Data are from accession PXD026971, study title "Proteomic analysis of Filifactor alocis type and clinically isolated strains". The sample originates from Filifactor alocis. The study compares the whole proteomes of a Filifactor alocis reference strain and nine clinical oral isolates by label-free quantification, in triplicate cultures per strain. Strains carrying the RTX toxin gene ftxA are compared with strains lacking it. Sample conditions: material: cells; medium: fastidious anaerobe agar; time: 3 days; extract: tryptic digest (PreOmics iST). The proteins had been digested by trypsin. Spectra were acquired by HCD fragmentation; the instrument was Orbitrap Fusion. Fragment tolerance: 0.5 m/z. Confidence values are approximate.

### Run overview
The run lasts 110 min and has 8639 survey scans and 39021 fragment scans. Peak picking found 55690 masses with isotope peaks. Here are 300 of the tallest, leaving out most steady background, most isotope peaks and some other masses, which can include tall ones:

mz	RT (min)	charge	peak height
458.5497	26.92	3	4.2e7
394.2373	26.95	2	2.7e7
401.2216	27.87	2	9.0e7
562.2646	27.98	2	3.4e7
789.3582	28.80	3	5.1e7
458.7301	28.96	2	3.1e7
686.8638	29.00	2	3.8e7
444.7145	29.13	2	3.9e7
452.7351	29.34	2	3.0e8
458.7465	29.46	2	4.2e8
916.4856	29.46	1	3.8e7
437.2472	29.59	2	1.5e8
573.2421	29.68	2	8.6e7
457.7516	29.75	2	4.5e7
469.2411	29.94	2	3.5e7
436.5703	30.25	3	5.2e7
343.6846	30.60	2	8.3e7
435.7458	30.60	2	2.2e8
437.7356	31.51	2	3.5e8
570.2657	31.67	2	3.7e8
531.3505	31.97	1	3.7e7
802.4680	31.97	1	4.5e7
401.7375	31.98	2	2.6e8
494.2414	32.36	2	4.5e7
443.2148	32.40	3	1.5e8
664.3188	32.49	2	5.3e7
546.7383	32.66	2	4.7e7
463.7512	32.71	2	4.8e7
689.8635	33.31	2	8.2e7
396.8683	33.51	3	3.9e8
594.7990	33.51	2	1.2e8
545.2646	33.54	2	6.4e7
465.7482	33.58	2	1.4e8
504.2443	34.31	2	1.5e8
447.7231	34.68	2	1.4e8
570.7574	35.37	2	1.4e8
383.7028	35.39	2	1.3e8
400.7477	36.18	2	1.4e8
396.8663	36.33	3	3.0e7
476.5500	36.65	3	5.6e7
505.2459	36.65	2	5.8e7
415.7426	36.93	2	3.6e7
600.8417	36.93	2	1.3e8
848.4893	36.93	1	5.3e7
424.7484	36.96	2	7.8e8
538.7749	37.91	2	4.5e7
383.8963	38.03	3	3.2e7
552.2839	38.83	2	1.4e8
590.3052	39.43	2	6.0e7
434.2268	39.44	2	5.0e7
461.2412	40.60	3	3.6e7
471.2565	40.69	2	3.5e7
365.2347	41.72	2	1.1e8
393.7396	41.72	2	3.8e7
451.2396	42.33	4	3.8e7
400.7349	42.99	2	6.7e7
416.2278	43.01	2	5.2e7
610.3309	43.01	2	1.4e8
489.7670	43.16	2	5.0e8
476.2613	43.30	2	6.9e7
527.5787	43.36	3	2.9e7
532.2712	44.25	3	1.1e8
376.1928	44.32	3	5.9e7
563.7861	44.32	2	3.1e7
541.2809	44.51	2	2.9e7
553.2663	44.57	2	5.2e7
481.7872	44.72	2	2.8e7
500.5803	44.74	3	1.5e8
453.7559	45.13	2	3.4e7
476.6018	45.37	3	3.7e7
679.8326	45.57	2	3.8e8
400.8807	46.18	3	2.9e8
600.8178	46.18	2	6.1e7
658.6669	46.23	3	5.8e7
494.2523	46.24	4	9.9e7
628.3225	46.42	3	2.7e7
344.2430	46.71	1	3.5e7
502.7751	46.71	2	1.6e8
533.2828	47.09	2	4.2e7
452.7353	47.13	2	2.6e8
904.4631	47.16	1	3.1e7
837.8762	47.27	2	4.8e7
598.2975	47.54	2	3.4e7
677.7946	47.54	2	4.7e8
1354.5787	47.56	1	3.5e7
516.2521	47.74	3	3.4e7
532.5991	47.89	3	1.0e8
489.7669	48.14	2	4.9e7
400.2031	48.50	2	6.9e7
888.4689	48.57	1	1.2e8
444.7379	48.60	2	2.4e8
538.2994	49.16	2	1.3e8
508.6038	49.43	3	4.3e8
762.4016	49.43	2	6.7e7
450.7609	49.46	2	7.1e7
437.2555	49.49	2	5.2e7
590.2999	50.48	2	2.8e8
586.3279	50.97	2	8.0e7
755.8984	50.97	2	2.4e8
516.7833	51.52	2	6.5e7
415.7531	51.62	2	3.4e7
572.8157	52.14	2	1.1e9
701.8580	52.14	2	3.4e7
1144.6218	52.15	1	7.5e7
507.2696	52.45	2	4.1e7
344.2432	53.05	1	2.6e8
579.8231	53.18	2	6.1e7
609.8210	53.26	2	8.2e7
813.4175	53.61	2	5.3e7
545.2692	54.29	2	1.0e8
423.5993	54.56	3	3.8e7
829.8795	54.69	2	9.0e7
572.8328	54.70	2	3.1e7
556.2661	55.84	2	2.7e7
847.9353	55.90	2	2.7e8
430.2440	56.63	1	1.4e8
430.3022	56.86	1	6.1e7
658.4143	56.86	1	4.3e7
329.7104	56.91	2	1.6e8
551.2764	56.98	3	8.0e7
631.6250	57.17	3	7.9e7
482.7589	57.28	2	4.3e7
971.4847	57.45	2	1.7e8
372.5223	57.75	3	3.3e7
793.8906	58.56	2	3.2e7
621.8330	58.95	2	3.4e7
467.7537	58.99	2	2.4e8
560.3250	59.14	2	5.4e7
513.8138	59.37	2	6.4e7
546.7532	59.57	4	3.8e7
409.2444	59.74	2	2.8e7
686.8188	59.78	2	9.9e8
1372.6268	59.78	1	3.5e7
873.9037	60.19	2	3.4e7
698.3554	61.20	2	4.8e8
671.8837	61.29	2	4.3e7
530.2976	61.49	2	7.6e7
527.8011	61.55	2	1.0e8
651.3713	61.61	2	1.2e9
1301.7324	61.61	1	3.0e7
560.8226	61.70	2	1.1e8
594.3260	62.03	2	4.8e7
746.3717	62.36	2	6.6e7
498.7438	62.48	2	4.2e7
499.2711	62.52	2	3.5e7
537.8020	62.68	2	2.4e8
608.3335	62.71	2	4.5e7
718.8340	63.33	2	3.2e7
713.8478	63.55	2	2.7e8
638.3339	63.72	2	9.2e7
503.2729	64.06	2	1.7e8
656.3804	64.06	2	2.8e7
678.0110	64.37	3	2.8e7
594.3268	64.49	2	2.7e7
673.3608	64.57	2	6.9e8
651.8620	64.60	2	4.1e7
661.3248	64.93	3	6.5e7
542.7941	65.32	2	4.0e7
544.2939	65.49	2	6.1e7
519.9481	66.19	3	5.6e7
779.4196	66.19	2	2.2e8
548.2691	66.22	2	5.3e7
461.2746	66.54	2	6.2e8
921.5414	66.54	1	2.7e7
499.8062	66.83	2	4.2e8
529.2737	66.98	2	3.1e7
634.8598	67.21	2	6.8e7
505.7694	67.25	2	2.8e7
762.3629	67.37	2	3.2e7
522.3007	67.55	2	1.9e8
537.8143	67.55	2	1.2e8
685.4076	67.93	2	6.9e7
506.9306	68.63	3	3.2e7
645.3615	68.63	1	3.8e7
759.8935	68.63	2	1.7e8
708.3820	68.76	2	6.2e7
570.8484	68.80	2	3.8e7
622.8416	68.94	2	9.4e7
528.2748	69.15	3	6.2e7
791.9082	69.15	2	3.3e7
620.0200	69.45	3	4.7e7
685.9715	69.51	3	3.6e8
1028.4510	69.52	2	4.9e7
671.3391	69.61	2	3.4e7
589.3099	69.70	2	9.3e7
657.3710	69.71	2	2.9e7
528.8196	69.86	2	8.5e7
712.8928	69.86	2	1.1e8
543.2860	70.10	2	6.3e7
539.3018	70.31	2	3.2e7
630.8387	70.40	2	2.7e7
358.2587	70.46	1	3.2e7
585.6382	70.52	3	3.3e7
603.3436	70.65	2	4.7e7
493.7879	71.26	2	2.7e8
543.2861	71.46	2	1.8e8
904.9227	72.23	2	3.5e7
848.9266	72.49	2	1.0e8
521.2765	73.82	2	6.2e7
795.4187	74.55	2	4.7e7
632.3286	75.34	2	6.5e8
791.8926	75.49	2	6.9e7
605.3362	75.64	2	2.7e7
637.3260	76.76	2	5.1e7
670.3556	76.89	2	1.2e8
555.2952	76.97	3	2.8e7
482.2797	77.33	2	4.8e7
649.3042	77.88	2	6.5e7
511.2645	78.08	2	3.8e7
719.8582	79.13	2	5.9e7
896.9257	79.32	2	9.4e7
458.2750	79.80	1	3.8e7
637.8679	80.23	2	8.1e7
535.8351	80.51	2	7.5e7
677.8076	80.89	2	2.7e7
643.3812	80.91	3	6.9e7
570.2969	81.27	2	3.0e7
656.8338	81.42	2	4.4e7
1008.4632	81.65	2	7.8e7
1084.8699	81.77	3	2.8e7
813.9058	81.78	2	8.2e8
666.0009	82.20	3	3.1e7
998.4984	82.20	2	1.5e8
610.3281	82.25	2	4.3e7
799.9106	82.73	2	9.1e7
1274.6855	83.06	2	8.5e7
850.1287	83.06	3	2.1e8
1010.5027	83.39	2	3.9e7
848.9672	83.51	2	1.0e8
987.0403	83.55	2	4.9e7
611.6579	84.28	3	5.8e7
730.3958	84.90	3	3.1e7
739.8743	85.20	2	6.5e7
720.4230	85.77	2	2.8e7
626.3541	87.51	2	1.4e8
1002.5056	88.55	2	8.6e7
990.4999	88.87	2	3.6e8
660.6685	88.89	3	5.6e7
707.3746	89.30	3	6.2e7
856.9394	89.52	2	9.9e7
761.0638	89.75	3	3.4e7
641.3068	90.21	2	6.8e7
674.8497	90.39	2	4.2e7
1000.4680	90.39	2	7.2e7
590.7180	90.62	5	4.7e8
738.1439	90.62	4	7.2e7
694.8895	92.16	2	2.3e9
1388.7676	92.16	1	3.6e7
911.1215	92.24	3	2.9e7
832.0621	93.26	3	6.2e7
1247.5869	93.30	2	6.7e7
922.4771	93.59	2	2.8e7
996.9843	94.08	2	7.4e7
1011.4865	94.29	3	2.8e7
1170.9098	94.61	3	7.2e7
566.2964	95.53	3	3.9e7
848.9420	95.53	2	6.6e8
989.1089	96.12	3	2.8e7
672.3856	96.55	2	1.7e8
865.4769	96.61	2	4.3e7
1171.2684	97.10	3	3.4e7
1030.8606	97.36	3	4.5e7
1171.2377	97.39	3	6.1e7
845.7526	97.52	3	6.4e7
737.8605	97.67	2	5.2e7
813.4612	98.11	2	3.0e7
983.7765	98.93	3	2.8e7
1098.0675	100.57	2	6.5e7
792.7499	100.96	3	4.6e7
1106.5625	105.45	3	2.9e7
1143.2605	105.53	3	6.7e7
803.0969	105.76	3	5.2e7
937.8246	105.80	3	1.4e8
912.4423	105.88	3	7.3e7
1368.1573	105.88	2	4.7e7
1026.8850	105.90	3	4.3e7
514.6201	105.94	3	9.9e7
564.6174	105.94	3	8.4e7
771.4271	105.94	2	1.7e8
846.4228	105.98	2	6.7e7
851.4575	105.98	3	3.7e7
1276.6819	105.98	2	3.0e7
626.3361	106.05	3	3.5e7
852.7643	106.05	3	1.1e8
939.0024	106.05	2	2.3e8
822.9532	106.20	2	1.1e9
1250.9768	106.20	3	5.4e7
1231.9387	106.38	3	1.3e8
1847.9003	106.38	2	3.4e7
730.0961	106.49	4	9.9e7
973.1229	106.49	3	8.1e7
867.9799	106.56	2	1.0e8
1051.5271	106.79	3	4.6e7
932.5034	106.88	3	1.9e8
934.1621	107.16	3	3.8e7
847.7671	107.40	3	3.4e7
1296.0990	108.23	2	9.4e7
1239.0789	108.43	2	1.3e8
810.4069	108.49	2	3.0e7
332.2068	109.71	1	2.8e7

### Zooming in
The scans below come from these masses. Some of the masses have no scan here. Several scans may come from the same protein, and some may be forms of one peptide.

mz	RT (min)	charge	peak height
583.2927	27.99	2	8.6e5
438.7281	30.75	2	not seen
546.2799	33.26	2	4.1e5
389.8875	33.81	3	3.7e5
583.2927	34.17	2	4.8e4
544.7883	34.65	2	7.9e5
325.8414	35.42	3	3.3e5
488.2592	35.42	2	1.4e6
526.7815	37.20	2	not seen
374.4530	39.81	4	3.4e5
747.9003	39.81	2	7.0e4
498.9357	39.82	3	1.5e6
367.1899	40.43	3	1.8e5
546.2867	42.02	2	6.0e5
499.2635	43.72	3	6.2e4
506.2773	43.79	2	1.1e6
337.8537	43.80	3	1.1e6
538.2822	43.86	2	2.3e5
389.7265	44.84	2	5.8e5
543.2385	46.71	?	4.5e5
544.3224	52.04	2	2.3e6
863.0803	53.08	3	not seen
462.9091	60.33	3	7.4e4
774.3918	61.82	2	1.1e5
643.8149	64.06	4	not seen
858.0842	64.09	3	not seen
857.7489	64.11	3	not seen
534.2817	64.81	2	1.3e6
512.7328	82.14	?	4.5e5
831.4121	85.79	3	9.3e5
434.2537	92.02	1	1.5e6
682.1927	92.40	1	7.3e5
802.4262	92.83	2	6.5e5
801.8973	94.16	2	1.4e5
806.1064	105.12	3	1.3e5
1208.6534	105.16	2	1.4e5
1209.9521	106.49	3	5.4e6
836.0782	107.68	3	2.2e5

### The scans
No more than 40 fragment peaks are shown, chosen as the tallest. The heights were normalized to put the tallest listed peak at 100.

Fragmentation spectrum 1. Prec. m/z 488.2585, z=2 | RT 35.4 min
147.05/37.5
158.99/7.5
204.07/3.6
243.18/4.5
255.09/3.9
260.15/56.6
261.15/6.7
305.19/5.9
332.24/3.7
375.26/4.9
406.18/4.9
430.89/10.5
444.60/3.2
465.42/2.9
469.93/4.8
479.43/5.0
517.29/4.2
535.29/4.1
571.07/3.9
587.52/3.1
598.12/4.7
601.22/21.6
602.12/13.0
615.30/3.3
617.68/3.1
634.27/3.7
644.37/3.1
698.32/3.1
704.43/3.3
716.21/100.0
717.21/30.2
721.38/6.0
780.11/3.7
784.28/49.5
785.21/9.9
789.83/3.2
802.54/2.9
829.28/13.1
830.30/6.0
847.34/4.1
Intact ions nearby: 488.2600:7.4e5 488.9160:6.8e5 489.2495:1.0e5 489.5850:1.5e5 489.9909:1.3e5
Ranked matches:
* DRLTDDLK: almost certain, 99%
Assignments:
147.05 → y(1)
243.18 → y(2)-NH3
255.09 → b(2)-NH3
260.15 → y(2)
375.26 → y(3)
430.89 → y(7)²⁺
601.22 → b(5)
698.32 → b(6)-H2O
704.43 → y(6)
716.21 → b(6)
717.21 → b(6)+i
829.28 → b(7)
830.30 → b(7)+i

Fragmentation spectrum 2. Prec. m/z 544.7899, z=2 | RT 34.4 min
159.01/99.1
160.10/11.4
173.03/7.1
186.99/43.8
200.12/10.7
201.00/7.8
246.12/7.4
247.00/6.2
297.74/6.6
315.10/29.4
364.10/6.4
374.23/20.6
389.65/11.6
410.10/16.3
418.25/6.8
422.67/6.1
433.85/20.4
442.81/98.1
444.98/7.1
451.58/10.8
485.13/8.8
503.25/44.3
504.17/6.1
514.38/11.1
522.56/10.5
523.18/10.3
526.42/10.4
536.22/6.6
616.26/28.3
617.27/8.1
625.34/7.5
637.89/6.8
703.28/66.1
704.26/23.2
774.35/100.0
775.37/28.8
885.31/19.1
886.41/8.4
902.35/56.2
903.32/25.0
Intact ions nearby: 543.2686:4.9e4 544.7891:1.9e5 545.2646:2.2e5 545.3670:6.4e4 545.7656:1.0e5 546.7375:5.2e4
Ranked matches:
* SVQASIEQAR: almost certain, 99%
Assignments:
159.01 → a(2)
186.99 → b(2)
246.12 → y(2)
315.10 → b(3)
374.23 → y(3)
442.81 → y(8)-H2O²⁺
451.58 → y(8)²⁺
485.13 → y(4)-H2O
503.25 → y(4)
504.17 → y(4)+i
616.26 → y(5)
617.27 → y(5)+i
703.28 → y(6)
704.26 → y(6)+i
774.35 → y(7)
775.37 → y(7)+i
885.31 → y(8)-NH3
886.41 → y(8)-NH3+i
902.35 → y(8)
903.32 → y(8)+i

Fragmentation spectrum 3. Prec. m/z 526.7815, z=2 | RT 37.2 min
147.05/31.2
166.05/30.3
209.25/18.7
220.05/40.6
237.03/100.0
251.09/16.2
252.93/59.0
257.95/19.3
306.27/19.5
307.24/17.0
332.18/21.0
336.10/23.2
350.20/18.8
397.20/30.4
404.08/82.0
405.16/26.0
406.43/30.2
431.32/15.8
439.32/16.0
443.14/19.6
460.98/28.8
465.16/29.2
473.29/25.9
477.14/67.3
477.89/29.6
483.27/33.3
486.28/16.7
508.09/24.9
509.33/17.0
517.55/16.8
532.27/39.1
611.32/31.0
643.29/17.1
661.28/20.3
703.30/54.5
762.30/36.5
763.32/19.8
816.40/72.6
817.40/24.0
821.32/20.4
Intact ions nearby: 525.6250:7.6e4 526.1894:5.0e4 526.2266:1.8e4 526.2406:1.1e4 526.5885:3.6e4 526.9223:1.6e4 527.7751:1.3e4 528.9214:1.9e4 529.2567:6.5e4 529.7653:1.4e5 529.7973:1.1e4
Ranked matches:
* VHLGEIPC(cam)K: almost certain, 99%
Assignments:
147.05 → y(1)
237.03 → b(2)
332.18 → b(3)-H2O
350.20 → b(3)
404.08 → y(3)
405.16 → y(3)+i
477.14 → y(8)²⁺
517.55 → precursor-H2O²⁺
703.30 → y(6)
816.40 → y(7)
817.40 → y(7)+i

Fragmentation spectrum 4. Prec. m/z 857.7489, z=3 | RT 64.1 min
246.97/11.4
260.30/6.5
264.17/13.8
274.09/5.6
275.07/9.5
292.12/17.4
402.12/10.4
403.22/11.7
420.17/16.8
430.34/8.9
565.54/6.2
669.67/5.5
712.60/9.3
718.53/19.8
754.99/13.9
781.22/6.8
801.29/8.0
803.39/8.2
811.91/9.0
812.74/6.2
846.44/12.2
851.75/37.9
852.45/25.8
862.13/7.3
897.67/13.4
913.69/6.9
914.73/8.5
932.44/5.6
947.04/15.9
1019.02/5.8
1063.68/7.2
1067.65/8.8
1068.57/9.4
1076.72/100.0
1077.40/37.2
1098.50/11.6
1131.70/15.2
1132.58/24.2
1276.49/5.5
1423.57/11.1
Ranked matches:
* QYQPEVEHHFSEQMANSVAVLK: highly likely, 90%
Assignments:
260.30 → y(2)
264.17 → a(2)
274.09 → b(2)-H2O
275.07 → b(2)-NH3
292.12 → b(2)
402.12 → b(3)-H2O
403.22 → b(3)-NH3
420.17 → b(3)
430.34 → y(4)
712.60 → y(13)²⁺
781.22 → y(14)²⁺
801.29 → y(8)
846.44 → a(7)
851.75 → precursor-H2O³⁺
932.44 → y(9)
1019.02 → y(18)-H2O²⁺
1067.65 → y(19)-H2O²⁺
1076.72 → y(19)²⁺
1276.49 → y(12)
1423.57 → y(13)

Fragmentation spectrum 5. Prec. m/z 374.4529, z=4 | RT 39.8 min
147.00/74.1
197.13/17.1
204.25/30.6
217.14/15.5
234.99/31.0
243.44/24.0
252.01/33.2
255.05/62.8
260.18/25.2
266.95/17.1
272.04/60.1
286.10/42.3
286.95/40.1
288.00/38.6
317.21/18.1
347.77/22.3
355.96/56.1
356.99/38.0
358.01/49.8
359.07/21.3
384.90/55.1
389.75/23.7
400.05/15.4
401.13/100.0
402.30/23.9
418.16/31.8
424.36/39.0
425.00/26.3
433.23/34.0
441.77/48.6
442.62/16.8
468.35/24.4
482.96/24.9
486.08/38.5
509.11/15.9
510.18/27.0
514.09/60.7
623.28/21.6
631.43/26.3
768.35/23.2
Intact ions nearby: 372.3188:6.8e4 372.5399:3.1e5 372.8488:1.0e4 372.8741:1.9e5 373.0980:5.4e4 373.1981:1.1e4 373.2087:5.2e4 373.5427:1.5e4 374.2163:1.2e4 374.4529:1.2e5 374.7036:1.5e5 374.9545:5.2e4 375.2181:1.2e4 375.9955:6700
Ranked matches:
* DREIVNHEELLK: almost certain, 99%
Assignments:
147.00 → y(1)
255.05 → b(2)-NH3
260.18 → y(2)
272.04 → b(2)
384.90 → y(6)²⁺
401.13 → b(3)
402.30 → b(3)+i
441.77 → y(7)²⁺
514.09 → b(4)
631.43 → y(5)
768.35 → y(6)

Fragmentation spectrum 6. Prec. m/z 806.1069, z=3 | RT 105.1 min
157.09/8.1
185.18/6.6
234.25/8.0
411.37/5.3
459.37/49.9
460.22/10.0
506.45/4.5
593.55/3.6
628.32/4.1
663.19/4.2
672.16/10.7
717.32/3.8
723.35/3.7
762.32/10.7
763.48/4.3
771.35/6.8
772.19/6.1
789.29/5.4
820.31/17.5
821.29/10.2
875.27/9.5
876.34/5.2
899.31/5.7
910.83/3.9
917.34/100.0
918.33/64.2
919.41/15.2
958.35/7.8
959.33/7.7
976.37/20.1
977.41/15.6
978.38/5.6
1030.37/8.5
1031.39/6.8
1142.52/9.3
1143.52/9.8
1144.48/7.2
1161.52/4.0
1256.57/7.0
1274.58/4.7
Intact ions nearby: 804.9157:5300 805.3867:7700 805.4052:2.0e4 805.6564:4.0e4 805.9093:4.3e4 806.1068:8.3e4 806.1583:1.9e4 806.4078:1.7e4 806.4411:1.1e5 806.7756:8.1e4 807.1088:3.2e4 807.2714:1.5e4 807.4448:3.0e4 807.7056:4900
Ranked matches:
* ALFSDEVLTPSILLPPGQYEVK: almost certain, 99%
Assignments:
157.09 → a(2)
185.18 → b(2)
459.37 → y(8)²⁺
628.32 → b(12)-H2O²⁺
663.19 → b(6)
672.16 → y(12)²⁺
723.35 → y(6)
762.32 → b(7) or y(14)-H2O²⁺
771.35 → y(14)²⁺
820.31 → y(7)
821.29 → y(7)+i
875.27 → b(8)
876.34 → b(8)+i
899.31 → y(8)-H2O
917.34 → y(8)
918.33 → y(8)+i
958.35 → b(9)-H2O
976.37 → b(9)
977.41 → b(9)+i
1030.37 → y(9)
1031.39 → y(9)+i
1142.52 → b(11)-H2O
1143.52 → y(10)
1144.48 → y(10)+i
1256.57 → y(11)

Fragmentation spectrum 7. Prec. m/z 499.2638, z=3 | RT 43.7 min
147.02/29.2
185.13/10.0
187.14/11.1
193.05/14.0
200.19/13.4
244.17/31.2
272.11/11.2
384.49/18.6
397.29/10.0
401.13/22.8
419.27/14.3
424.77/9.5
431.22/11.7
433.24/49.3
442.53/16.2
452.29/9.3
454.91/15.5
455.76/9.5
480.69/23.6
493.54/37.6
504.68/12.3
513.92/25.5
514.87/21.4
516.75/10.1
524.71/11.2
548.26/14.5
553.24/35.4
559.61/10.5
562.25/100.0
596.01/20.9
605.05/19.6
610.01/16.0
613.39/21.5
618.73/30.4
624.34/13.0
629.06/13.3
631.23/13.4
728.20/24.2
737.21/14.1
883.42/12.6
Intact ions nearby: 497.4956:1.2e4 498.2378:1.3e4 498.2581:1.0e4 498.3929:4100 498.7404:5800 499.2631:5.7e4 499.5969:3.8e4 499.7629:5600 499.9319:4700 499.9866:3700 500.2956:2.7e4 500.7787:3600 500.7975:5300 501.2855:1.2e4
Relative to scan 5, this peptide measures about 0.99 Da heavier. Recurring here: that scan's b(2), b(3), y(1), y(5) and y(6)²⁺.
Ranked matches:
* DREIVN(deam)HEELLK: almost certain, 99%
Assignments:
147.02 → y(1)
187.14 → y(3)²⁺
244.17 → a(2)
272.11 → b(2)
384.49 → y(6)²⁺
401.13 → b(3)
433.24 → b(7)²⁺
442.53 → y(7)²⁺
493.54 → precursor-H2O³⁺
548.26 → y(9)²⁺
553.24 → b(9)-H2O²⁺
562.25 → b(9)²⁺
618.73 → b(10)²⁺
631.23 → y(5)
728.20 → b(6)
883.42 → y(7)

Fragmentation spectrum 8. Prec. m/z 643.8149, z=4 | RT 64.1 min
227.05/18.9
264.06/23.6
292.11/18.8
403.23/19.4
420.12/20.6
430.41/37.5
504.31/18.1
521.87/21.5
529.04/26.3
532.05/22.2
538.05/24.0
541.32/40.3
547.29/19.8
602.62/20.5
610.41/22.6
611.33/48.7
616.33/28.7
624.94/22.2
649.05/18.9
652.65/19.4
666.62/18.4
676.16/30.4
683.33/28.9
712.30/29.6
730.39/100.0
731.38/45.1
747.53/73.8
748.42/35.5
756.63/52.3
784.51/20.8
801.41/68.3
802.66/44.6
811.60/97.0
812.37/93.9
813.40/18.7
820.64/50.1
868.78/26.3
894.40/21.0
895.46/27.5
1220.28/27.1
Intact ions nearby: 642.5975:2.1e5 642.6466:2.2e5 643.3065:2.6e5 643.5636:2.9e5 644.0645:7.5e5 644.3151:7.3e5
Ranked matches:
* QYQPEVEHHFSEQMANSVAVLK selected as M+1: highly likely, 90%
Assignments:
264.06 → a(2)
292.11 → b(2)
420.12 → b(3)
430.41 → y(4)
547.29 → b(13)³⁺
616.33 → y(6)
652.65 → b(16)³⁺
730.39 → y(7)
731.38 → y(7)+i
756.63 → b(12)²⁺
801.41 → y(8)
820.64 → b(13)²⁺

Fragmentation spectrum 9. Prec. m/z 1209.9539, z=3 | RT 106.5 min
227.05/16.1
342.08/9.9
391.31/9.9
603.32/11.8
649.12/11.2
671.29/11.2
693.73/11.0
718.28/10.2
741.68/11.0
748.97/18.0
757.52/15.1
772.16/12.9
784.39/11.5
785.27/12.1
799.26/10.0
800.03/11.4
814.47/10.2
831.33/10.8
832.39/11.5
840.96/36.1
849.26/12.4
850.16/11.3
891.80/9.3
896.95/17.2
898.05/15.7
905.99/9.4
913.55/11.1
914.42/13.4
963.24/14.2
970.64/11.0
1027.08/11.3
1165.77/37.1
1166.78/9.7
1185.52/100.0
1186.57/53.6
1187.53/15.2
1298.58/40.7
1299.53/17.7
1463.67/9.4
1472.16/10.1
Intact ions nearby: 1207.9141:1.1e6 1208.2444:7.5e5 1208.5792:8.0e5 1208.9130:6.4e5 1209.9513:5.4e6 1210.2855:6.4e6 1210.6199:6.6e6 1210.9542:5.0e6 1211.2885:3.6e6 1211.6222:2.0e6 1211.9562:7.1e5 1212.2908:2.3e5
Ranked matches:
* ANRTDLIEQTNQEIAILENYLPEQLDDVELK: highly likely, 90%
Assignments:
342.08 → b(3)
603.32 → y(5)
671.29 → b(6)
718.28 → y(6)
757.52 → b(13)²⁺
784.39 → b(7)
831.33 → y(7)
849.26 → b(15)²⁺
896.95 → b(16)-H2O²⁺
905.99 → b(16)²⁺
913.55 → b(8)
1027.08 → b(18)²⁺
1165.77 → b(20)²⁺
1185.52 → y(10)
1298.58 → y(11)
1299.53 → y(11)+i

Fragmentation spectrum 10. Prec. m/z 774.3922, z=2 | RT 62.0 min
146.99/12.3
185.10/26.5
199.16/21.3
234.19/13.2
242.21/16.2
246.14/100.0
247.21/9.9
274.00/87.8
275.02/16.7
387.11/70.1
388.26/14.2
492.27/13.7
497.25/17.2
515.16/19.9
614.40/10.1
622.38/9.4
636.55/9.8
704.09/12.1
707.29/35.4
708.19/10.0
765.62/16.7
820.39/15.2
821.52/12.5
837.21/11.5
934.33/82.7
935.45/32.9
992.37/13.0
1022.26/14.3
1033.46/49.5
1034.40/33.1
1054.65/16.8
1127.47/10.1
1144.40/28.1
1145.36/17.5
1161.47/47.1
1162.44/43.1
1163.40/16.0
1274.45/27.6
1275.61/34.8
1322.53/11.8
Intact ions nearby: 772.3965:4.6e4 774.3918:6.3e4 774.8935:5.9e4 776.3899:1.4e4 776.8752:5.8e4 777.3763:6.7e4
Ranked matches:
* C(cam)LIQVNISQEESK: almost certain, 99%
Assignments:
146.99 → y(1)
234.19 → y(2)
246.14 → a(2)
274.00 → b(2)
387.11 → b(3)
388.26 → b(3)+i
492.27 → y(4)
497.25 → b(4)-H2O
515.16 → b(4)
614.40 → b(5)
707.29 → y(6)
708.19 → y(6)+i
765.62 → precursor-H2O²⁺
820.39 → y(7)
934.33 → y(8)
935.45 → y(8)+i
1033.46 → y(9)
1034.40 → y(9)+i
1144.40 → y(10)-NH3
1145.36 → y(10)-NH3+i
1161.47 → y(10)
1162.44 → y(10)+i
1274.45 → y(11)

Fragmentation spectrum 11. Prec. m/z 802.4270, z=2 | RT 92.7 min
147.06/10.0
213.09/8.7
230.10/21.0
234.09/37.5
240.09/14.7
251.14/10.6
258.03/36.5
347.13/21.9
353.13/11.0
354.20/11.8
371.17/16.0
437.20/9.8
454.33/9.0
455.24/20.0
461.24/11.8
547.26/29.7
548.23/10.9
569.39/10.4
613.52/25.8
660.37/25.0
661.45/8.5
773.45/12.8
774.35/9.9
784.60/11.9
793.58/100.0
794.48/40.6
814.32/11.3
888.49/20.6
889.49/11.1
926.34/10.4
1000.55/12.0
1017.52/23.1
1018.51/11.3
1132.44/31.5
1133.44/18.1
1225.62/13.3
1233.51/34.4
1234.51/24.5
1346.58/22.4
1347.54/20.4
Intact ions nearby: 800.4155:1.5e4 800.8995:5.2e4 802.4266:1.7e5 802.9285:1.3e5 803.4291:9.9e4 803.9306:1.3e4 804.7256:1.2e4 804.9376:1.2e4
Ranked matches:
* QELTDEDIISLISK: almost certain, 99%
Assignments:
147.06 → y(1)
230.10 → a(2)
234.09 → y(2)
240.09 → b(2)-H2O
258.03 → b(2)
347.13 → y(3)
353.13 → b(3)-H2O
354.20 → b(3)-NH3
371.17 → b(3)
455.24 → b(4)-NH3
547.26 → y(5)
548.23 → y(5)+i
660.37 → y(6)
661.45 → y(6)+i
773.45 → y(7)
793.58 → precursor-H2O²⁺
814.32 → b(7)-NH3
888.49 → y(8)
889.49 → y(8)+i
926.34 → b(8)-H2O
1000.55 → y(9)-NH3
1017.52 → y(9)
1018.51 → y(9)+i
1132.44 → y(10)
1133.44 → y(10)+i
1233.51 → y(11)
1234.51 → y(11)+i
1346.58 → y(12)
1347.54 → y(12)+i

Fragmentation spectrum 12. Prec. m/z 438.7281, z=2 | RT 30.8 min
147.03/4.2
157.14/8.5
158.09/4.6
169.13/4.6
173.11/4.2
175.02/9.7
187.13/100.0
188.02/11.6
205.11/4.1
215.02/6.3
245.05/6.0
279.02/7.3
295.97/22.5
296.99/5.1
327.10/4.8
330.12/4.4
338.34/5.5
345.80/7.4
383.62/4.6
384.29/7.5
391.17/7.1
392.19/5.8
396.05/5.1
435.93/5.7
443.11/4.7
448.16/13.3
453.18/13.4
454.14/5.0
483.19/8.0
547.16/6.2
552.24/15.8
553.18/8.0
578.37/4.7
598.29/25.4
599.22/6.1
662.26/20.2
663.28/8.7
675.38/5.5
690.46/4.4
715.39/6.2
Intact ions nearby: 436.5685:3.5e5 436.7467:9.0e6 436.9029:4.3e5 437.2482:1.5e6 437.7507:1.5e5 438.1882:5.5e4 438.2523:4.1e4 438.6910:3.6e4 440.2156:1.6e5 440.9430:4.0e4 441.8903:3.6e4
Ranked matches:
* TIDVGPM(ox)K: more likely than not, 75%
* none of these: less likely, 25%
Assignments:
147.03 → y(1)
187.13 → a(2)
215.02 → b(2)
330.12 → b(3)
391.17 → y(3)
448.16 → y(4)
547.16 → y(5)
662.26 → y(6)
663.28 → y(6)+i

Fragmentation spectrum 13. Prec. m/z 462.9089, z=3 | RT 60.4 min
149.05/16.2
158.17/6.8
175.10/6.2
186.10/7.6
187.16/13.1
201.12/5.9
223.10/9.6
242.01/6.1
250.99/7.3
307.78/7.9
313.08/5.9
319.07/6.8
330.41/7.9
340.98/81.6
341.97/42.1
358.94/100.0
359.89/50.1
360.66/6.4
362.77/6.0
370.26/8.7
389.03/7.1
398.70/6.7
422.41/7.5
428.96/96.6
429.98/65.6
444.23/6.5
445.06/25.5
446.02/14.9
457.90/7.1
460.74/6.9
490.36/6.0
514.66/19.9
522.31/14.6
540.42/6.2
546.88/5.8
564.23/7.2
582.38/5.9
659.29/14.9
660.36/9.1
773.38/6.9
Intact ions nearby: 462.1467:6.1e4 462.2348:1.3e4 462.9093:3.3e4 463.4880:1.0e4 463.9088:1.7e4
Ranked matches:
* GSDVNAALHYLAR: almost certain, 99%
Assignments:
175.10 → y(1)
242.01 → b(3)-H2O
340.98 → b(4)-H2O or y(3)-H2O
358.94 → y(3) or b(4)
422.41 → y(7)²⁺
445.06 → a(5)
457.90 → y(8)²⁺
514.66 → b(10)²⁺ or y(9)²⁺
522.31 → y(4)
564.23 → y(10)²⁺
659.29 → y(5)

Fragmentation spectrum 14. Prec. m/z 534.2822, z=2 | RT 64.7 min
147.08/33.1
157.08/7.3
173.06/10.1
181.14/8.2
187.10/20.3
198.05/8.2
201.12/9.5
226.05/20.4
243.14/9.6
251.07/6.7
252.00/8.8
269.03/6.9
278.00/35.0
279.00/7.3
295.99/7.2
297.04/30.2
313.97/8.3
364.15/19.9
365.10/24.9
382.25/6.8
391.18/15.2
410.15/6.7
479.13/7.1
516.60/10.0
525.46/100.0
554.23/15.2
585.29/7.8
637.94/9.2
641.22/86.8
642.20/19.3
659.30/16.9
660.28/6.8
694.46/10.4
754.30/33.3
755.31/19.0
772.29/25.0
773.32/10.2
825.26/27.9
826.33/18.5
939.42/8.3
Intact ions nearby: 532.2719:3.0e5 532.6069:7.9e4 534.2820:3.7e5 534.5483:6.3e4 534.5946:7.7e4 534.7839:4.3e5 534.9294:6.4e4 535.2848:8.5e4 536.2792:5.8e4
Ranked matches:
* QNALSYLMK: almost certain, 99%
Assignments:
147.08 → y(1)
226.05 → b(2)-NH3
243.14 → b(2)
278.00 → y(2)
295.99 → b(3)-H2O
297.04 → b(3)-NH3
313.97 → b(3)
391.18 → y(3)
410.15 → b(4)-NH3
525.46 → precursor-H2O²⁺
554.23 → y(4)
641.22 → y(5)
642.20 → y(5)+i
659.30 → b(6)-H2O
754.30 → y(6)
755.31 → y(6)+i
772.29 → b(7)-H2O
825.26 → y(7)
826.33 → y(7)+i
939.42 → y(8)

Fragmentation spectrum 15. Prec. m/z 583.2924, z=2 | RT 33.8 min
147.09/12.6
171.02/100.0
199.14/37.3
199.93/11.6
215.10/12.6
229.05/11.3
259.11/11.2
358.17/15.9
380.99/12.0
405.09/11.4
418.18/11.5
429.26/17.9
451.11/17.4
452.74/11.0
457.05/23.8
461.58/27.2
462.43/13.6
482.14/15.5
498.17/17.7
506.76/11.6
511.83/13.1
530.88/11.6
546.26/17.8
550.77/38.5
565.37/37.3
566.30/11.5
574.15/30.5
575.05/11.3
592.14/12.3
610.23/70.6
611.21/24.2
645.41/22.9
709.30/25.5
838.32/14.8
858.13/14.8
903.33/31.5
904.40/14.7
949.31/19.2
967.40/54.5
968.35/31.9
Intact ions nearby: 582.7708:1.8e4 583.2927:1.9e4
Ranked matches:
* VVEEVGATSM(ox)K: almost certain, 99%
Assignments:
147.09 → y(1)
171.02 → a(2)
199.14 → b(2)
380.99 → y(3)
429.26 → a(4)
457.05 → b(4)
482.14 → y(4)
574.15 → precursor-H2O²⁺
610.23 → y(6)
611.21 → y(6)+i
709.30 → y(7)
838.32 → y(8)
967.40 → y(9)
968.35 → y(9)+i

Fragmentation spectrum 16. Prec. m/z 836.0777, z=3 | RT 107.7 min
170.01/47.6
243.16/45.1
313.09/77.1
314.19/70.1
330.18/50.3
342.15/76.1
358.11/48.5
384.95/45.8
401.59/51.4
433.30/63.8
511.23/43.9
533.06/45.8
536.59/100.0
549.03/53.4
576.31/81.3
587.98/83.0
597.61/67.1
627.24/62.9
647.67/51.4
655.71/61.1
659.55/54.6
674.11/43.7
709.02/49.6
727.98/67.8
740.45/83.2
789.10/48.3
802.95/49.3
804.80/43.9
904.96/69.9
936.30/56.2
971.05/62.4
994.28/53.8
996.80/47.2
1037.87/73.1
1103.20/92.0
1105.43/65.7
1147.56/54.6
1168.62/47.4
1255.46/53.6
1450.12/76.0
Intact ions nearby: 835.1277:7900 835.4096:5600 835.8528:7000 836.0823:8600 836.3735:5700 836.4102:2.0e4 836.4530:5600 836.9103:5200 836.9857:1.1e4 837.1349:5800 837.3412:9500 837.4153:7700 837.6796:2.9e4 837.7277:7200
Ranked matches: no reliable match

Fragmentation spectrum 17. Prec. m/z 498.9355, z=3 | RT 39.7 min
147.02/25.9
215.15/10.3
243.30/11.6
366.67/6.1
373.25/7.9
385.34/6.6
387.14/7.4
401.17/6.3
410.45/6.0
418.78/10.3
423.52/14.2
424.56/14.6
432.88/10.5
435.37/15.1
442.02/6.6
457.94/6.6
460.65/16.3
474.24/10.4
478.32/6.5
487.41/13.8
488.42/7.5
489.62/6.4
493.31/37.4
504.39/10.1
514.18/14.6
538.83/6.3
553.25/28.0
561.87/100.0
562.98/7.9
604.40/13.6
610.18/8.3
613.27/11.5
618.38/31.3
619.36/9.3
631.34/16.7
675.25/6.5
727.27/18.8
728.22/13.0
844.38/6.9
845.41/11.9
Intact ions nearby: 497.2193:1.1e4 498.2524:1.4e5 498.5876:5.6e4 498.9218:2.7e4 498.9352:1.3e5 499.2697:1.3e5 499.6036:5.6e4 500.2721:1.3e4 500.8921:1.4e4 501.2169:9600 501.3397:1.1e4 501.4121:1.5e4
The same neutral mass as scan 5, in a different charge state and at about the same time. Shared peaks include scan 5's b(3), b(4), y(1) and y(5).
Ranked matches:
* DREIVNHEELLK: almost certain, 99%
Assignments:
147.02 → y(1)
373.25 → y(3)
401.17 → b(3)
432.88 → b(7)²⁺ or y(7)-H2O²⁺
460.65 → y(11)³⁺
493.31 → precursor-H2O³⁺
514.18 → b(4)
538.83 → y(9)-H2O²⁺
553.25 → b(9)-NH3²⁺ or b(9)-H2O²⁺
561.87 → b(9)²⁺
613.27 → b(5)
618.38 → b(10)²⁺
631.34 → y(5)
675.25 → b(11)²⁺
727.27 → b(6)

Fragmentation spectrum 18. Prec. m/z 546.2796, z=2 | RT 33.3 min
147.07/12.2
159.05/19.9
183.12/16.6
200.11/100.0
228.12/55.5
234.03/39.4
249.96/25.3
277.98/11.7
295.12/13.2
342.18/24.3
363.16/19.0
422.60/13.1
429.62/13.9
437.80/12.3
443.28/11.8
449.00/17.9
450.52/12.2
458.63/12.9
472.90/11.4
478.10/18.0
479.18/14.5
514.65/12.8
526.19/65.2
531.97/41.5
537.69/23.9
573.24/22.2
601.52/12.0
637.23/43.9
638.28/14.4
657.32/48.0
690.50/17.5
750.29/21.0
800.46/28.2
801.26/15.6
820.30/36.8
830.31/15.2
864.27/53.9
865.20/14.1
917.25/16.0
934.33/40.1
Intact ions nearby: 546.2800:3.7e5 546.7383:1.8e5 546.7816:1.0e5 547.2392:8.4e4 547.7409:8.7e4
Ranked matches:
* NLNLGTGQM(ox)K: almost certain, 99%
Assignments:
147.07 → y(1)
200.11 → a(2)
228.12 → b(2)
342.18 → b(3)
479.18 → y(4)
637.23 → y(6)
638.28 → y(6)+i
750.29 → y(7)
864.27 → y(8)
865.20 → y(8)+i

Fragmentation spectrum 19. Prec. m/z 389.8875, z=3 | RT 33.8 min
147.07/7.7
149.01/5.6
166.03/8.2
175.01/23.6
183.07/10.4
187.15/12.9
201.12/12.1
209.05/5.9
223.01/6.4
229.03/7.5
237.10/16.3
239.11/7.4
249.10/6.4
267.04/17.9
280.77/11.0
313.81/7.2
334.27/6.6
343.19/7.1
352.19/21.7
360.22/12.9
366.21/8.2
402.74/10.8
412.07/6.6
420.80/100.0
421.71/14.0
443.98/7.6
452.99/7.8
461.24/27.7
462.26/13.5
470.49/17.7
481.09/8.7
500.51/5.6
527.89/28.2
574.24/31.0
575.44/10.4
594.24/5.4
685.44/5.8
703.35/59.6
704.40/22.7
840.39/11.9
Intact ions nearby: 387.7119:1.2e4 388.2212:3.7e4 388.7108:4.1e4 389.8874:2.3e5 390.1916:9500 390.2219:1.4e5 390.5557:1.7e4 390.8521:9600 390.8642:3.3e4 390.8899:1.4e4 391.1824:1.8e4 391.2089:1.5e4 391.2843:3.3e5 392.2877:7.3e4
Ranked matches:
* LDVHEITGKR: almost certain, 99%
Assignments:
175.01 → y(1)
201.12 → a(2)
229.03 → b(2)
280.77 → y(7)³⁺
313.81 → y(8)³⁺
352.19 → y(6)²⁺ or y(9)³⁺
360.22 → y(3)
420.80 → y(7)²⁺
461.24 → y(4)
470.49 → y(8)²⁺
527.89 → y(9)²⁺
574.24 → y(5)
594.24 → b(5)
685.44 → y(6)-H2O
703.35 → y(6)
704.40 → y(6)+i
840.39 → y(7)

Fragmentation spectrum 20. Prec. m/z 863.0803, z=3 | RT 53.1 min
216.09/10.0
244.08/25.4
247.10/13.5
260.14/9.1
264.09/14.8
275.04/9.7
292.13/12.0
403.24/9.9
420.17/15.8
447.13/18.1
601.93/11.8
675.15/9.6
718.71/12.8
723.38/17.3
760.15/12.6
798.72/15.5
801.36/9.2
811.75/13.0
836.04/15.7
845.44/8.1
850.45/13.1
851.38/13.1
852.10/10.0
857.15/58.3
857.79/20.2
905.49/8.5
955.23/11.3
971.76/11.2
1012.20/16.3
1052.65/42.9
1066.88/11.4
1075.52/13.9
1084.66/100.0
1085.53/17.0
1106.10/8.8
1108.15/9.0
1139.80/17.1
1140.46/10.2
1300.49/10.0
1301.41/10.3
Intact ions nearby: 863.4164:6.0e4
Compared with scan 4, the neutral mass is about 15.99 Da heavier. The peaks in common include scan 4's b(2), b(3), y(2) and y(8). Moved by the same mass, divided by the ion's charge: scan 4's y(19)²⁺ to 1084.66.
Ranked matches:
* QYQPEVEHHFSEQM(ox)ANSVAVLK: highly likely, 90%
Assignments:
260.14 → y(2)
264.09 → a(2)
275.04 → b(2)-NH3
292.13 → b(2)
403.24 → b(3)-NH3
420.17 → b(3)
723.38 → y(19)³⁺
801.36 → y(8)
857.15 → precursor-H2O³⁺
971.76 → y(17)²⁺
1075.52 → y(19)-H2O²⁺
1084.66 → y(19)²⁺
1106.10 → b(19)-H2O²⁺

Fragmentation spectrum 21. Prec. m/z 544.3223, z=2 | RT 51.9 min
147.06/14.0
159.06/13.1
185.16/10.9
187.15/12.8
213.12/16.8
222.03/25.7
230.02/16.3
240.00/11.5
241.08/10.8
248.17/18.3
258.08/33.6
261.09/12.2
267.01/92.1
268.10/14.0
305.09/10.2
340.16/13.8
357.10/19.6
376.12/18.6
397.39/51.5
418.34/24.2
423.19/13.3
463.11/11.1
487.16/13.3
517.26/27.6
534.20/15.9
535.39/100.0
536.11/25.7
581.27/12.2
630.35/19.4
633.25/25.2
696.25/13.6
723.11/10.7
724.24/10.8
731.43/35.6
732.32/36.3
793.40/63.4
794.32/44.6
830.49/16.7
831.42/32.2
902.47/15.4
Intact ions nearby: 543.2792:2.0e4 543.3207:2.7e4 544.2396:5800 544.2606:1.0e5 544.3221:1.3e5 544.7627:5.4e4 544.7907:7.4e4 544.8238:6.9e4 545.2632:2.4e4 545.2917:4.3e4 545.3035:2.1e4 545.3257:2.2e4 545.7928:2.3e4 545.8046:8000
Ranked matches:
* QEVTLVAVTK: almost certain, 99%
Assignments:
147.06 → y(1)
230.02 → a(2)
240.00 → b(2)-H2O
248.17 → y(2)
258.08 → b(2)
340.16 → b(3)-NH3
357.10 → b(3)
418.34 → y(4)
517.26 → y(5)
535.39 → precursor-H2O²⁺
630.35 → y(6)
731.43 → y(7)
830.49 → y(8)

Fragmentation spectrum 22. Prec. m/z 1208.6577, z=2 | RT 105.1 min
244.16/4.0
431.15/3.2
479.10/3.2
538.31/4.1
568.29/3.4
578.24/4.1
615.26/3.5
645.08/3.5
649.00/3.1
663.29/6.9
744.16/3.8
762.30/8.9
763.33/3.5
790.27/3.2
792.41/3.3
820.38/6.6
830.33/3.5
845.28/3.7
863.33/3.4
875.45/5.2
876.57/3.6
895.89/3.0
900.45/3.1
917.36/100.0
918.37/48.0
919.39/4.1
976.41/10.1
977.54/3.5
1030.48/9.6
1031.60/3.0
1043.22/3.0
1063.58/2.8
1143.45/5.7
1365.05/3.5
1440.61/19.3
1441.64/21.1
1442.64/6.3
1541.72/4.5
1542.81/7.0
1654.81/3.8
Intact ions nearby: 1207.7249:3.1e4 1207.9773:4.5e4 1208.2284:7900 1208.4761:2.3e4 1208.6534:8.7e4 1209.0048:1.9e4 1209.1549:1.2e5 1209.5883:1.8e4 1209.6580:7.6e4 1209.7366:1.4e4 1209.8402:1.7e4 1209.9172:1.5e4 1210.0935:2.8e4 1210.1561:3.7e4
Same neutral mass as scan 6, in a different charge state and at about the same time. Recurring here: that scan's b(6), b(8), b(9), y(7), y(8) and y(9).
Ranked matches:
* ALFSDEVLTPSILLPPGQYEVK: highly likely, 90%
Assignments:
538.31 → y(4)
645.08 → b(6)-H2O
663.29 → b(6)
744.16 → b(7)-H2O
762.30 → b(7)
763.33 → b(7)+i
820.38 → y(7)
875.45 → b(8)
876.57 → b(8)+i
900.45 → y(8)-NH3
917.36 → y(8)
918.37 → y(8)+i
976.41 → b(9)
977.54 → b(9)+i
1030.48 → y(9)
1031.60 → y(9)+i
1043.22 → y(19)²⁺
1440.61 → y(13)
1441.64 → y(13)+i
1541.72 → y(14)
1654.81 → y(15)

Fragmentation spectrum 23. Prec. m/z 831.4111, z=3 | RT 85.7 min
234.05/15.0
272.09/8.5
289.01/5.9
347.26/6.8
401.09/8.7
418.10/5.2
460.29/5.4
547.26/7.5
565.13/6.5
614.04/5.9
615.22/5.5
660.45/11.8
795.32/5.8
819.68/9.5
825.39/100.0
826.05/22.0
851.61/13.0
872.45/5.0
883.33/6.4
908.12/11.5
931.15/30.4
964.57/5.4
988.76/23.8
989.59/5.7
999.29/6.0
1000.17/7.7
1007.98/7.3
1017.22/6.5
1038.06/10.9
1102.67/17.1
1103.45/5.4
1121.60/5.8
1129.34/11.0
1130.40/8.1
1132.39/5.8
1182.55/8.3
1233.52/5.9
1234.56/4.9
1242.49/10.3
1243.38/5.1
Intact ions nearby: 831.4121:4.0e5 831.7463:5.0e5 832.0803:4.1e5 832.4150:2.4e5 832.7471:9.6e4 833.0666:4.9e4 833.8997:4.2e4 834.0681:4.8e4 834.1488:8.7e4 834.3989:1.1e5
Relative to scan 11, this peptide measures about 888.37 Da heavier. The peaks in common include that scan's y(2), y(3), y(5), y(6), y(10) and y(11).
Ranked matches:
* QC(cam)EVDTRQELTDEDIISLISK: almost certain, 99%
Assignments:
234.05 → y(2)
272.09 → b(2)-NH3
289.01 → b(2)
347.26 → y(3)
401.09 → b(3)-NH3
418.10 → b(3)
460.29 → y(4)
547.26 → y(5)
614.04 → b(5)-H2O
660.45 → y(6)
825.39 → precursor-H2O³⁺
908.12 → b(15)-H2O²⁺
931.15 → y(16)²⁺
964.57 → b(16)-H2O²⁺
988.76 → y(17)²⁺
999.29 → b(8)-H2O
1007.98 → b(17)-H2O²⁺
1038.06 → y(18)²⁺
1102.67 → y(19)²⁺
1129.34 → b(9)-NH3
1130.40 → b(9)-NH3+i
1132.39 → y(10)
1182.55 → y(20)²⁺
1233.52 → y(11)
1234.56 → y(11)+i
1242.49 → b(10)-NH3
1243.38 → b(10)-NH3+i

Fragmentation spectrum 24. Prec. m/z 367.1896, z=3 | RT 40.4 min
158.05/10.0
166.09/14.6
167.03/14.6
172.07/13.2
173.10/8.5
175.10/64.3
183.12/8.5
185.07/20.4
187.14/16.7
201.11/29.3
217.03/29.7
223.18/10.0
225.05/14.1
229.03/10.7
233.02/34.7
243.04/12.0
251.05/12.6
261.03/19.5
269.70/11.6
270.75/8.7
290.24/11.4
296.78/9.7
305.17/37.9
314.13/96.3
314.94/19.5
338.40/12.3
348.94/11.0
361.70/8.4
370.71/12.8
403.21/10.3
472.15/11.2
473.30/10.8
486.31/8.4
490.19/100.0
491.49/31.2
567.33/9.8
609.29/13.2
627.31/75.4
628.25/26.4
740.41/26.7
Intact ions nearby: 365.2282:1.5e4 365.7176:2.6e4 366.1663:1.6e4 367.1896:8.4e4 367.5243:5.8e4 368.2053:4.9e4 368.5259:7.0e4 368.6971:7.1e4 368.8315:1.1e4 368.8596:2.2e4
Ranked matches:
* VEMIHSLDR: almost certain, 99%
Assignments:
158.05 → y(1)-NH3
175.10 → y(1)
201.11 → a(2)
229.03 → b(2)
290.24 → y(2)
296.78 → b(5)-H2O²⁺
305.17 → y(5)-H2O²⁺ or b(5)²⁺
314.13 → y(5)²⁺
370.71 → y(6)²⁺
403.21 → y(3)
490.19 → y(4)
627.31 → y(5)
628.25 → y(5)+i
740.41 → y(6)

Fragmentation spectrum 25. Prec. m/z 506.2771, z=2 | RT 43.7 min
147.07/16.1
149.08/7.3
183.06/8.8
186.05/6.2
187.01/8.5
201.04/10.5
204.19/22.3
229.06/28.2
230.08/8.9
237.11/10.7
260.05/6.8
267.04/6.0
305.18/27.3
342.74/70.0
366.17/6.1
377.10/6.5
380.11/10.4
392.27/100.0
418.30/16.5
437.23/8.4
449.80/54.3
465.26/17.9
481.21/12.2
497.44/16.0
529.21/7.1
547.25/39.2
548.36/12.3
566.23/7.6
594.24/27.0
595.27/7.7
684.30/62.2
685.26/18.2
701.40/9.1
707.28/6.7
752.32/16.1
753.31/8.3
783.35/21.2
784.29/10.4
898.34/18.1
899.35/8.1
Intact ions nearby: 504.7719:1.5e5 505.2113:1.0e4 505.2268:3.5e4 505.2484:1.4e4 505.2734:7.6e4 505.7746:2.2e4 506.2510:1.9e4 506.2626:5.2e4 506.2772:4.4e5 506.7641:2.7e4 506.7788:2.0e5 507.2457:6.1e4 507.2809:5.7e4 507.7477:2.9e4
Against scan 19, this peptide measures about 156.10 Da lighter. Recurring here: scan 19's b(2) and b(5). Moved by the same mass: scan 19's y(3) to 204.19 (y(2) here), y(4) to 305.18 (y(3) here), y(5) to 418.30 (y(4) here), y(6) to 547.25 (y(5) here), y(7) to 684.30 (y(6) here).
Ranked matches:
* LDVHEITGK: almost certain, 99%
Assignments:
147.07 → y(1)
186.05 → y(2)-H2O
187.01 → y(2)-NH3
201.04 → a(2)
204.19 → y(2)
229.06 → b(2)
305.18 → y(3)
342.74 → y(6)²⁺
392.27 → y(7)²⁺
418.30 → y(4)
437.23 → a(4)
449.80 → y(8)²⁺
465.26 → b(4)
497.44 → precursor-H2O²⁺
529.21 → y(5)-H2O
547.25 → y(5)
548.36 → y(5)+i
566.23 → a(5)
594.24 → b(5)
595.27 → b(5)+i
684.30 → y(6)
685.26 → y(6)+i
707.28 → b(6)
783.35 → y(7)
784.29 → y(7)+i
898.34 → y(8)
899.35 → y(8)+i

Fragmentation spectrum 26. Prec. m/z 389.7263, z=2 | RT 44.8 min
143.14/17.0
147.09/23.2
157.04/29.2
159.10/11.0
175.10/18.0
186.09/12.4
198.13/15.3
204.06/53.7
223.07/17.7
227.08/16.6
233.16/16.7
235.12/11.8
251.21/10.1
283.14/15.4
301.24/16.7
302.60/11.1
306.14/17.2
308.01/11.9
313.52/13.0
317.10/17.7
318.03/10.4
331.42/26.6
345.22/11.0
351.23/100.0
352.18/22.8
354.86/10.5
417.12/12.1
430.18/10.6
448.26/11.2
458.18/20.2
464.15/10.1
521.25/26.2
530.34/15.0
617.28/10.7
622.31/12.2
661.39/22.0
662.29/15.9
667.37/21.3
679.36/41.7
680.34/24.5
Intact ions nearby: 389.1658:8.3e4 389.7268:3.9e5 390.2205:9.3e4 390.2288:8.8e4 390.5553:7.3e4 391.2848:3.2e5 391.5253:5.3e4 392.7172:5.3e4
Ranked matches:
* VGTGIFGK: almost certain, 99%
Assignments:
147.09 → y(1)
157.04 → b(2)
186.09 → y(2)-H2O
204.06 → y(2)
351.23 → y(3)
352.18 → y(3)+i
464.15 → y(4)
521.25 → y(5)
622.31 → y(6)
679.36 → y(7)

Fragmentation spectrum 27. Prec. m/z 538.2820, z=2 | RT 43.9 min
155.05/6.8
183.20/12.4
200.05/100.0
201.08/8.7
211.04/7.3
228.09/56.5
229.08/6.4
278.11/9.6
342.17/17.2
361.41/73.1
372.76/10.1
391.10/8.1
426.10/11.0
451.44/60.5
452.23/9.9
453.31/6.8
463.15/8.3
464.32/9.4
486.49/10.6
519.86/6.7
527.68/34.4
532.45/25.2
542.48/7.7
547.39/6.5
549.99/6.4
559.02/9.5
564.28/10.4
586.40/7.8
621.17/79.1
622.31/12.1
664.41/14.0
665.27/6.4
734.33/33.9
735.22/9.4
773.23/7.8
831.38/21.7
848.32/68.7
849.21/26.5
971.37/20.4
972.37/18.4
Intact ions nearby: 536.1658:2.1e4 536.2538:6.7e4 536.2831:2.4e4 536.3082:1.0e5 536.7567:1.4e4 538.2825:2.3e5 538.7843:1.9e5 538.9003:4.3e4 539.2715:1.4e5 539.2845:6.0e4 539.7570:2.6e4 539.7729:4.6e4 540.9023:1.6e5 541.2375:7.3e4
Compared with scan 18, this peptide measures about 16.00 Da lighter. Shared peaks include that scan's b(2) and b(3). Moved by the same mass: scan 18's y(4) to 463.15, y(6) to 621.17, y(7) to 734.33, y(8) to 848.32.
Ranked matches:
* NLNLGTGQMK: almost certain, 99%
Assignments:
200.05 → a(2)
211.04 → b(2)-NH3
228.09 → b(2)
278.11 → y(2)
342.17 → b(3)
463.15 → y(4)
564.28 → y(5)
621.17 → y(6)
622.31 → y(6)+i
734.33 → y(7)
735.22 → y(7)+i
831.38 → y(8)-NH3
848.32 → y(8)
849.21 → y(8)+i

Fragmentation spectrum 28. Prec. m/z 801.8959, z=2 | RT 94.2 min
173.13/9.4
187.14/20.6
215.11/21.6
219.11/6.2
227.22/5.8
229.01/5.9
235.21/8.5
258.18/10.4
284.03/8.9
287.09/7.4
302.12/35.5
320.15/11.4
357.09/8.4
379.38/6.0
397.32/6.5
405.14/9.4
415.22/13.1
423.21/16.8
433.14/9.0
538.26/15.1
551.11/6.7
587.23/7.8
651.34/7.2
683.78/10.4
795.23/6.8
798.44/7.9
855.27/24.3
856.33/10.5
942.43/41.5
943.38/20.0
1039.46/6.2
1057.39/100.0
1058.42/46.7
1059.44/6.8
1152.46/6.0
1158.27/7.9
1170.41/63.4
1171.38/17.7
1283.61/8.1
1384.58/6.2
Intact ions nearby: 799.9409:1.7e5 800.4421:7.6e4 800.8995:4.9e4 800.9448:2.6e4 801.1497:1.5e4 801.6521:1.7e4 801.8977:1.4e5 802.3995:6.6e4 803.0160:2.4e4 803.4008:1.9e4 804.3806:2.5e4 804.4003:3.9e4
Ranked matches:
* MSTLLDSGFIDTFR: almost certain, 99%
Assignments:
219.11 → b(2)
302.12 → b(3)-H2O
320.15 → b(3)
405.14 → a(4)
415.22 → b(4)-H2O
423.21 → y(3)
433.14 → b(4)
538.26 → y(4)
651.34 → y(5)
683.78 → y(12)-H2O²⁺
798.44 → y(6)
855.27 → y(7)
856.33 → y(7)+i
942.43 → y(8)
943.38 → y(8)+i
1039.46 → y(9)-H2O
1057.39 → y(9)
1058.42 → y(9)+i
1170.41 → y(10)
1171.38 → y(10)+i
1283.61 → y(11)
1384.58 → y(12)

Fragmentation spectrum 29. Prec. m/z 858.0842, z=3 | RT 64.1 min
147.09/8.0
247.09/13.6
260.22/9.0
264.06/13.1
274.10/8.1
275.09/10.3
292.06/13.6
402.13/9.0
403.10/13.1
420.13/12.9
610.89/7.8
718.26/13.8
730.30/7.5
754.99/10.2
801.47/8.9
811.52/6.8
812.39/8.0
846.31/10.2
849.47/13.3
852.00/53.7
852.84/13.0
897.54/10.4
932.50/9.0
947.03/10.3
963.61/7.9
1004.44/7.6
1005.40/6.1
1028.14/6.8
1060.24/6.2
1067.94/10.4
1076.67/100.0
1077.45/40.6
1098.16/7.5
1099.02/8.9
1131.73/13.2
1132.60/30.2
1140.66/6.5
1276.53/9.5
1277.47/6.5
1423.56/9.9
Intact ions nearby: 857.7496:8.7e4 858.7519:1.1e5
Ranked matches:
* QYQPEVEHHFSEQMANSVAVLK selected as M+1: almost certain, 99%
Assignments:
147.09 → y(1)
260.22 → y(2)
264.06 → a(2)
274.10 → b(2)-H2O
275.09 → b(2)-NH3
292.06 → b(2)
402.13 → b(3)-H2O
403.10 → b(3)-NH3
420.13 → b(3)
718.26 → y(19)³⁺
730.30 → y(7)
754.99 → y(20)-H2O³⁺ or y(20)-NH3³⁺
801.47 → y(8)
811.52 → b(13)-H2O²⁺
846.31 → a(7)
849.47 → y(15)²⁺
852.00 → precursor-H2O³⁺
932.50 → y(9)
963.61 → y(17)²⁺
1028.14 → y(18)²⁺
1067.94 → y(19)-NH3²⁺ or y(19)-H2O²⁺
1076.67 → y(19)²⁺
1098.16 → b(19)-H2O²⁺
1131.73 → y(20)-H2O²⁺
1140.66 → y(20)²⁺
1276.53 → y(12)
1423.56 → y(13)

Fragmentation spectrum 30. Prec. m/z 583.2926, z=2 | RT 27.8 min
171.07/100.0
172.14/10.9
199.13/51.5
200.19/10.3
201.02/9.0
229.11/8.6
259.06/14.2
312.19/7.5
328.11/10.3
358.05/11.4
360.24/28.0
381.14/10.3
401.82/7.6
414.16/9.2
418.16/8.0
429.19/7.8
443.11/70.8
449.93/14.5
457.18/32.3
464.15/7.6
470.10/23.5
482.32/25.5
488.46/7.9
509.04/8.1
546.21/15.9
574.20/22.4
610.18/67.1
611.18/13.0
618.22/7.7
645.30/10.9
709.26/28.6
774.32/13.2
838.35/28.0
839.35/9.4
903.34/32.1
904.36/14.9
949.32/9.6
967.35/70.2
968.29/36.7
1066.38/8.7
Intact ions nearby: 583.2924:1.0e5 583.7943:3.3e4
Same precursor as scan 15, but 6 min earlier. The peaks in common include that scan's b(2), b(4), y(3), y(4), y(6), y(7), y(8) and y(9).
Ranked matches:
* VVEEVGATSM(ox)K: almost certain, 99%
Assignments:
171.07 → a(2)
199.13 → b(2)
328.11 → b(3)
381.14 → y(3)
429.19 → a(4)
457.18 → b(4)
464.15 → y(4)-H2O
482.32 → y(4)
574.20 → precursor-H2O²⁺
610.18 → y(6)
611.18 → y(6)+i
709.26 → y(7)
838.35 → y(8)
839.35 → y(8)+i
949.32 → y(9)-H2O
967.35 → y(9)
968.29 → y(9)+i
1066.38 → y(10)

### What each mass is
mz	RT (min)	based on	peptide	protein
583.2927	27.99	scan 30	VVEEVGATSM(ox)K	YqeY-like protein (D6GS21)
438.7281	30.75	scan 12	TIDVGPM(ox)K (uncertain)	Pyridoxal phosphate homeostasis protein (D6GQU3), if the peptide is right
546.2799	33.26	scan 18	NLNLGTGQM(ox)K	Pyridoxal phosphate homeostasis protein (D6GQU3)
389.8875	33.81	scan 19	LDVHEITGKR	Uncharacterized protein (D6GQY9)
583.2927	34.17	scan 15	VVEEVGATSM(ox)K	YqeY-like protein (D6GS21)
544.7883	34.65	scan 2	SVQASIEQAR	Pyridoxal phosphate homeostasis protein (D6GQU3)
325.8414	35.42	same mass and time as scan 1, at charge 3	DRLTDDLK	YqeY-like protein (D6GS21)
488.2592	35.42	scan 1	DRLTDDLK	YqeY-like protein (D6GS21)
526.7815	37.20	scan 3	VHLGEIPC(cam)K	Uncharacterized protein (D6GQY9)
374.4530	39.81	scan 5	DREIVNHEELLK	Uncharacterized protein (D6GQY9)
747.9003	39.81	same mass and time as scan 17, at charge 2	DREIVNHEELLK	Uncharacterized protein (D6GQY9)
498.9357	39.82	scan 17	DREIVNHEELLK	Uncharacterized protein (D6GQY9)
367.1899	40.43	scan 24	VEMIHSLDR	Pyridoxal phosphate homeostasis protein (D6GQU3)
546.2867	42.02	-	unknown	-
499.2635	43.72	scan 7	DREIVN(deam)HEELLK	Uncharacterized protein (D6GQY9)
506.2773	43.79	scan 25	LDVHEITGK	Uncharacterized protein (D6GQY9)
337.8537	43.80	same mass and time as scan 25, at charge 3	LDVHEITGK	Uncharacterized protein (D6GQY9)
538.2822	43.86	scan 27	NLNLGTGQMK	Pyridoxal phosphate homeostasis protein (D6GQU3)
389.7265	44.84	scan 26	VGTGIFGK	Pyridoxal phosphate homeostasis protein (D6GQU3)
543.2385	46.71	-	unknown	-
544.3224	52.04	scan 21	QEVTLVAVTK	Pyridoxal phosphate homeostasis protein (D6GQU3)
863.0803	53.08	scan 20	QYQPEVEHHFSEQM(ox)ANSVAVLK	Uncharacterized protein (D6GQY9)
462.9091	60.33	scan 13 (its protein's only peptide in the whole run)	GSDVNAALHYLAR	Recombination factor protein RarA (D6GRC2) (rests on one peptide)
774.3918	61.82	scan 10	C(cam)LIQVNISQEESK	Pyridoxal phosphate homeostasis protein (D6GQU3)
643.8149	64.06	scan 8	QYQPEVEHHFSEQMANSVAVLK selected as M+1	Uncharacterized protein (D6GQY9)
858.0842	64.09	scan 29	QYQPEVEHHFSEQMANSVAVLK selected as M+1	Uncharacterized protein (D6GQY9)
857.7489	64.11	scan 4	QYQPEVEHHFSEQMANSVAVLK	Uncharacterized protein (D6GQY9)
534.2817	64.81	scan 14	QNALSYLMK	Uncharacterized protein (D6GQY9)
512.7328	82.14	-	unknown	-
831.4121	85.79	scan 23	QC(cam)EVDTRQELTDEDIISLISK	YqeY-like protein (D6GS21)
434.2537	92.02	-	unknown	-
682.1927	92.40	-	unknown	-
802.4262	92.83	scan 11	QELTDEDIISLISK	YqeY-like protein (D6GS21)
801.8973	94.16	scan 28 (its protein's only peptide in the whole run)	MSTLLDSGFIDTFR	xth (rests on one peptide)
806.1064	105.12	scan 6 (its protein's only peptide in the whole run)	ALFSDEVLTPSILLPPGQYEVK	Uncharacterized protein (D6GT77) (rests on one peptide)
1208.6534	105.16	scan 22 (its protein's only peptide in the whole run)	ALFSDEVLTPSILLPPGQYEVK	Uncharacterized protein (D6GT77) (rests on one peptide)
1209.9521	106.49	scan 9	ANRTDLIEQTNQEIAILENYLPEQLDDVELK	YqeY-like protein (D6GS21)
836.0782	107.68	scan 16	unknown	-

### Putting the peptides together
- Scans 1, 9, 11, 15, 23 and 30: 5 peptides of YqeY-like protein (HMPREF0389_00377, D6GS21). These scans cover residues 5-12, 35-55, 70-100 and 106-116 of its 147 residues.
- Scans 2, 10, 18, 21, 24, 26 and 27: 6 peptides of Pyridoxal phosphate homeostasis protein (HMPREF0389_01068, D6GQU3). These scans cover residues 9-18, 25-34, 91-99, 119-131, 187-196 and 219-226 of its 230 residues. Scan 12 may belong here too.
- Scans 3, 4, 5, 7, 8, 14, 17, 19, 20, 25 and 29: 6 peptides of Uncharacterized protein (HMPREF0389_01117, D6GQY9). These scans cover residues 5-16, 82-90 and 114-154 of its 157 residues.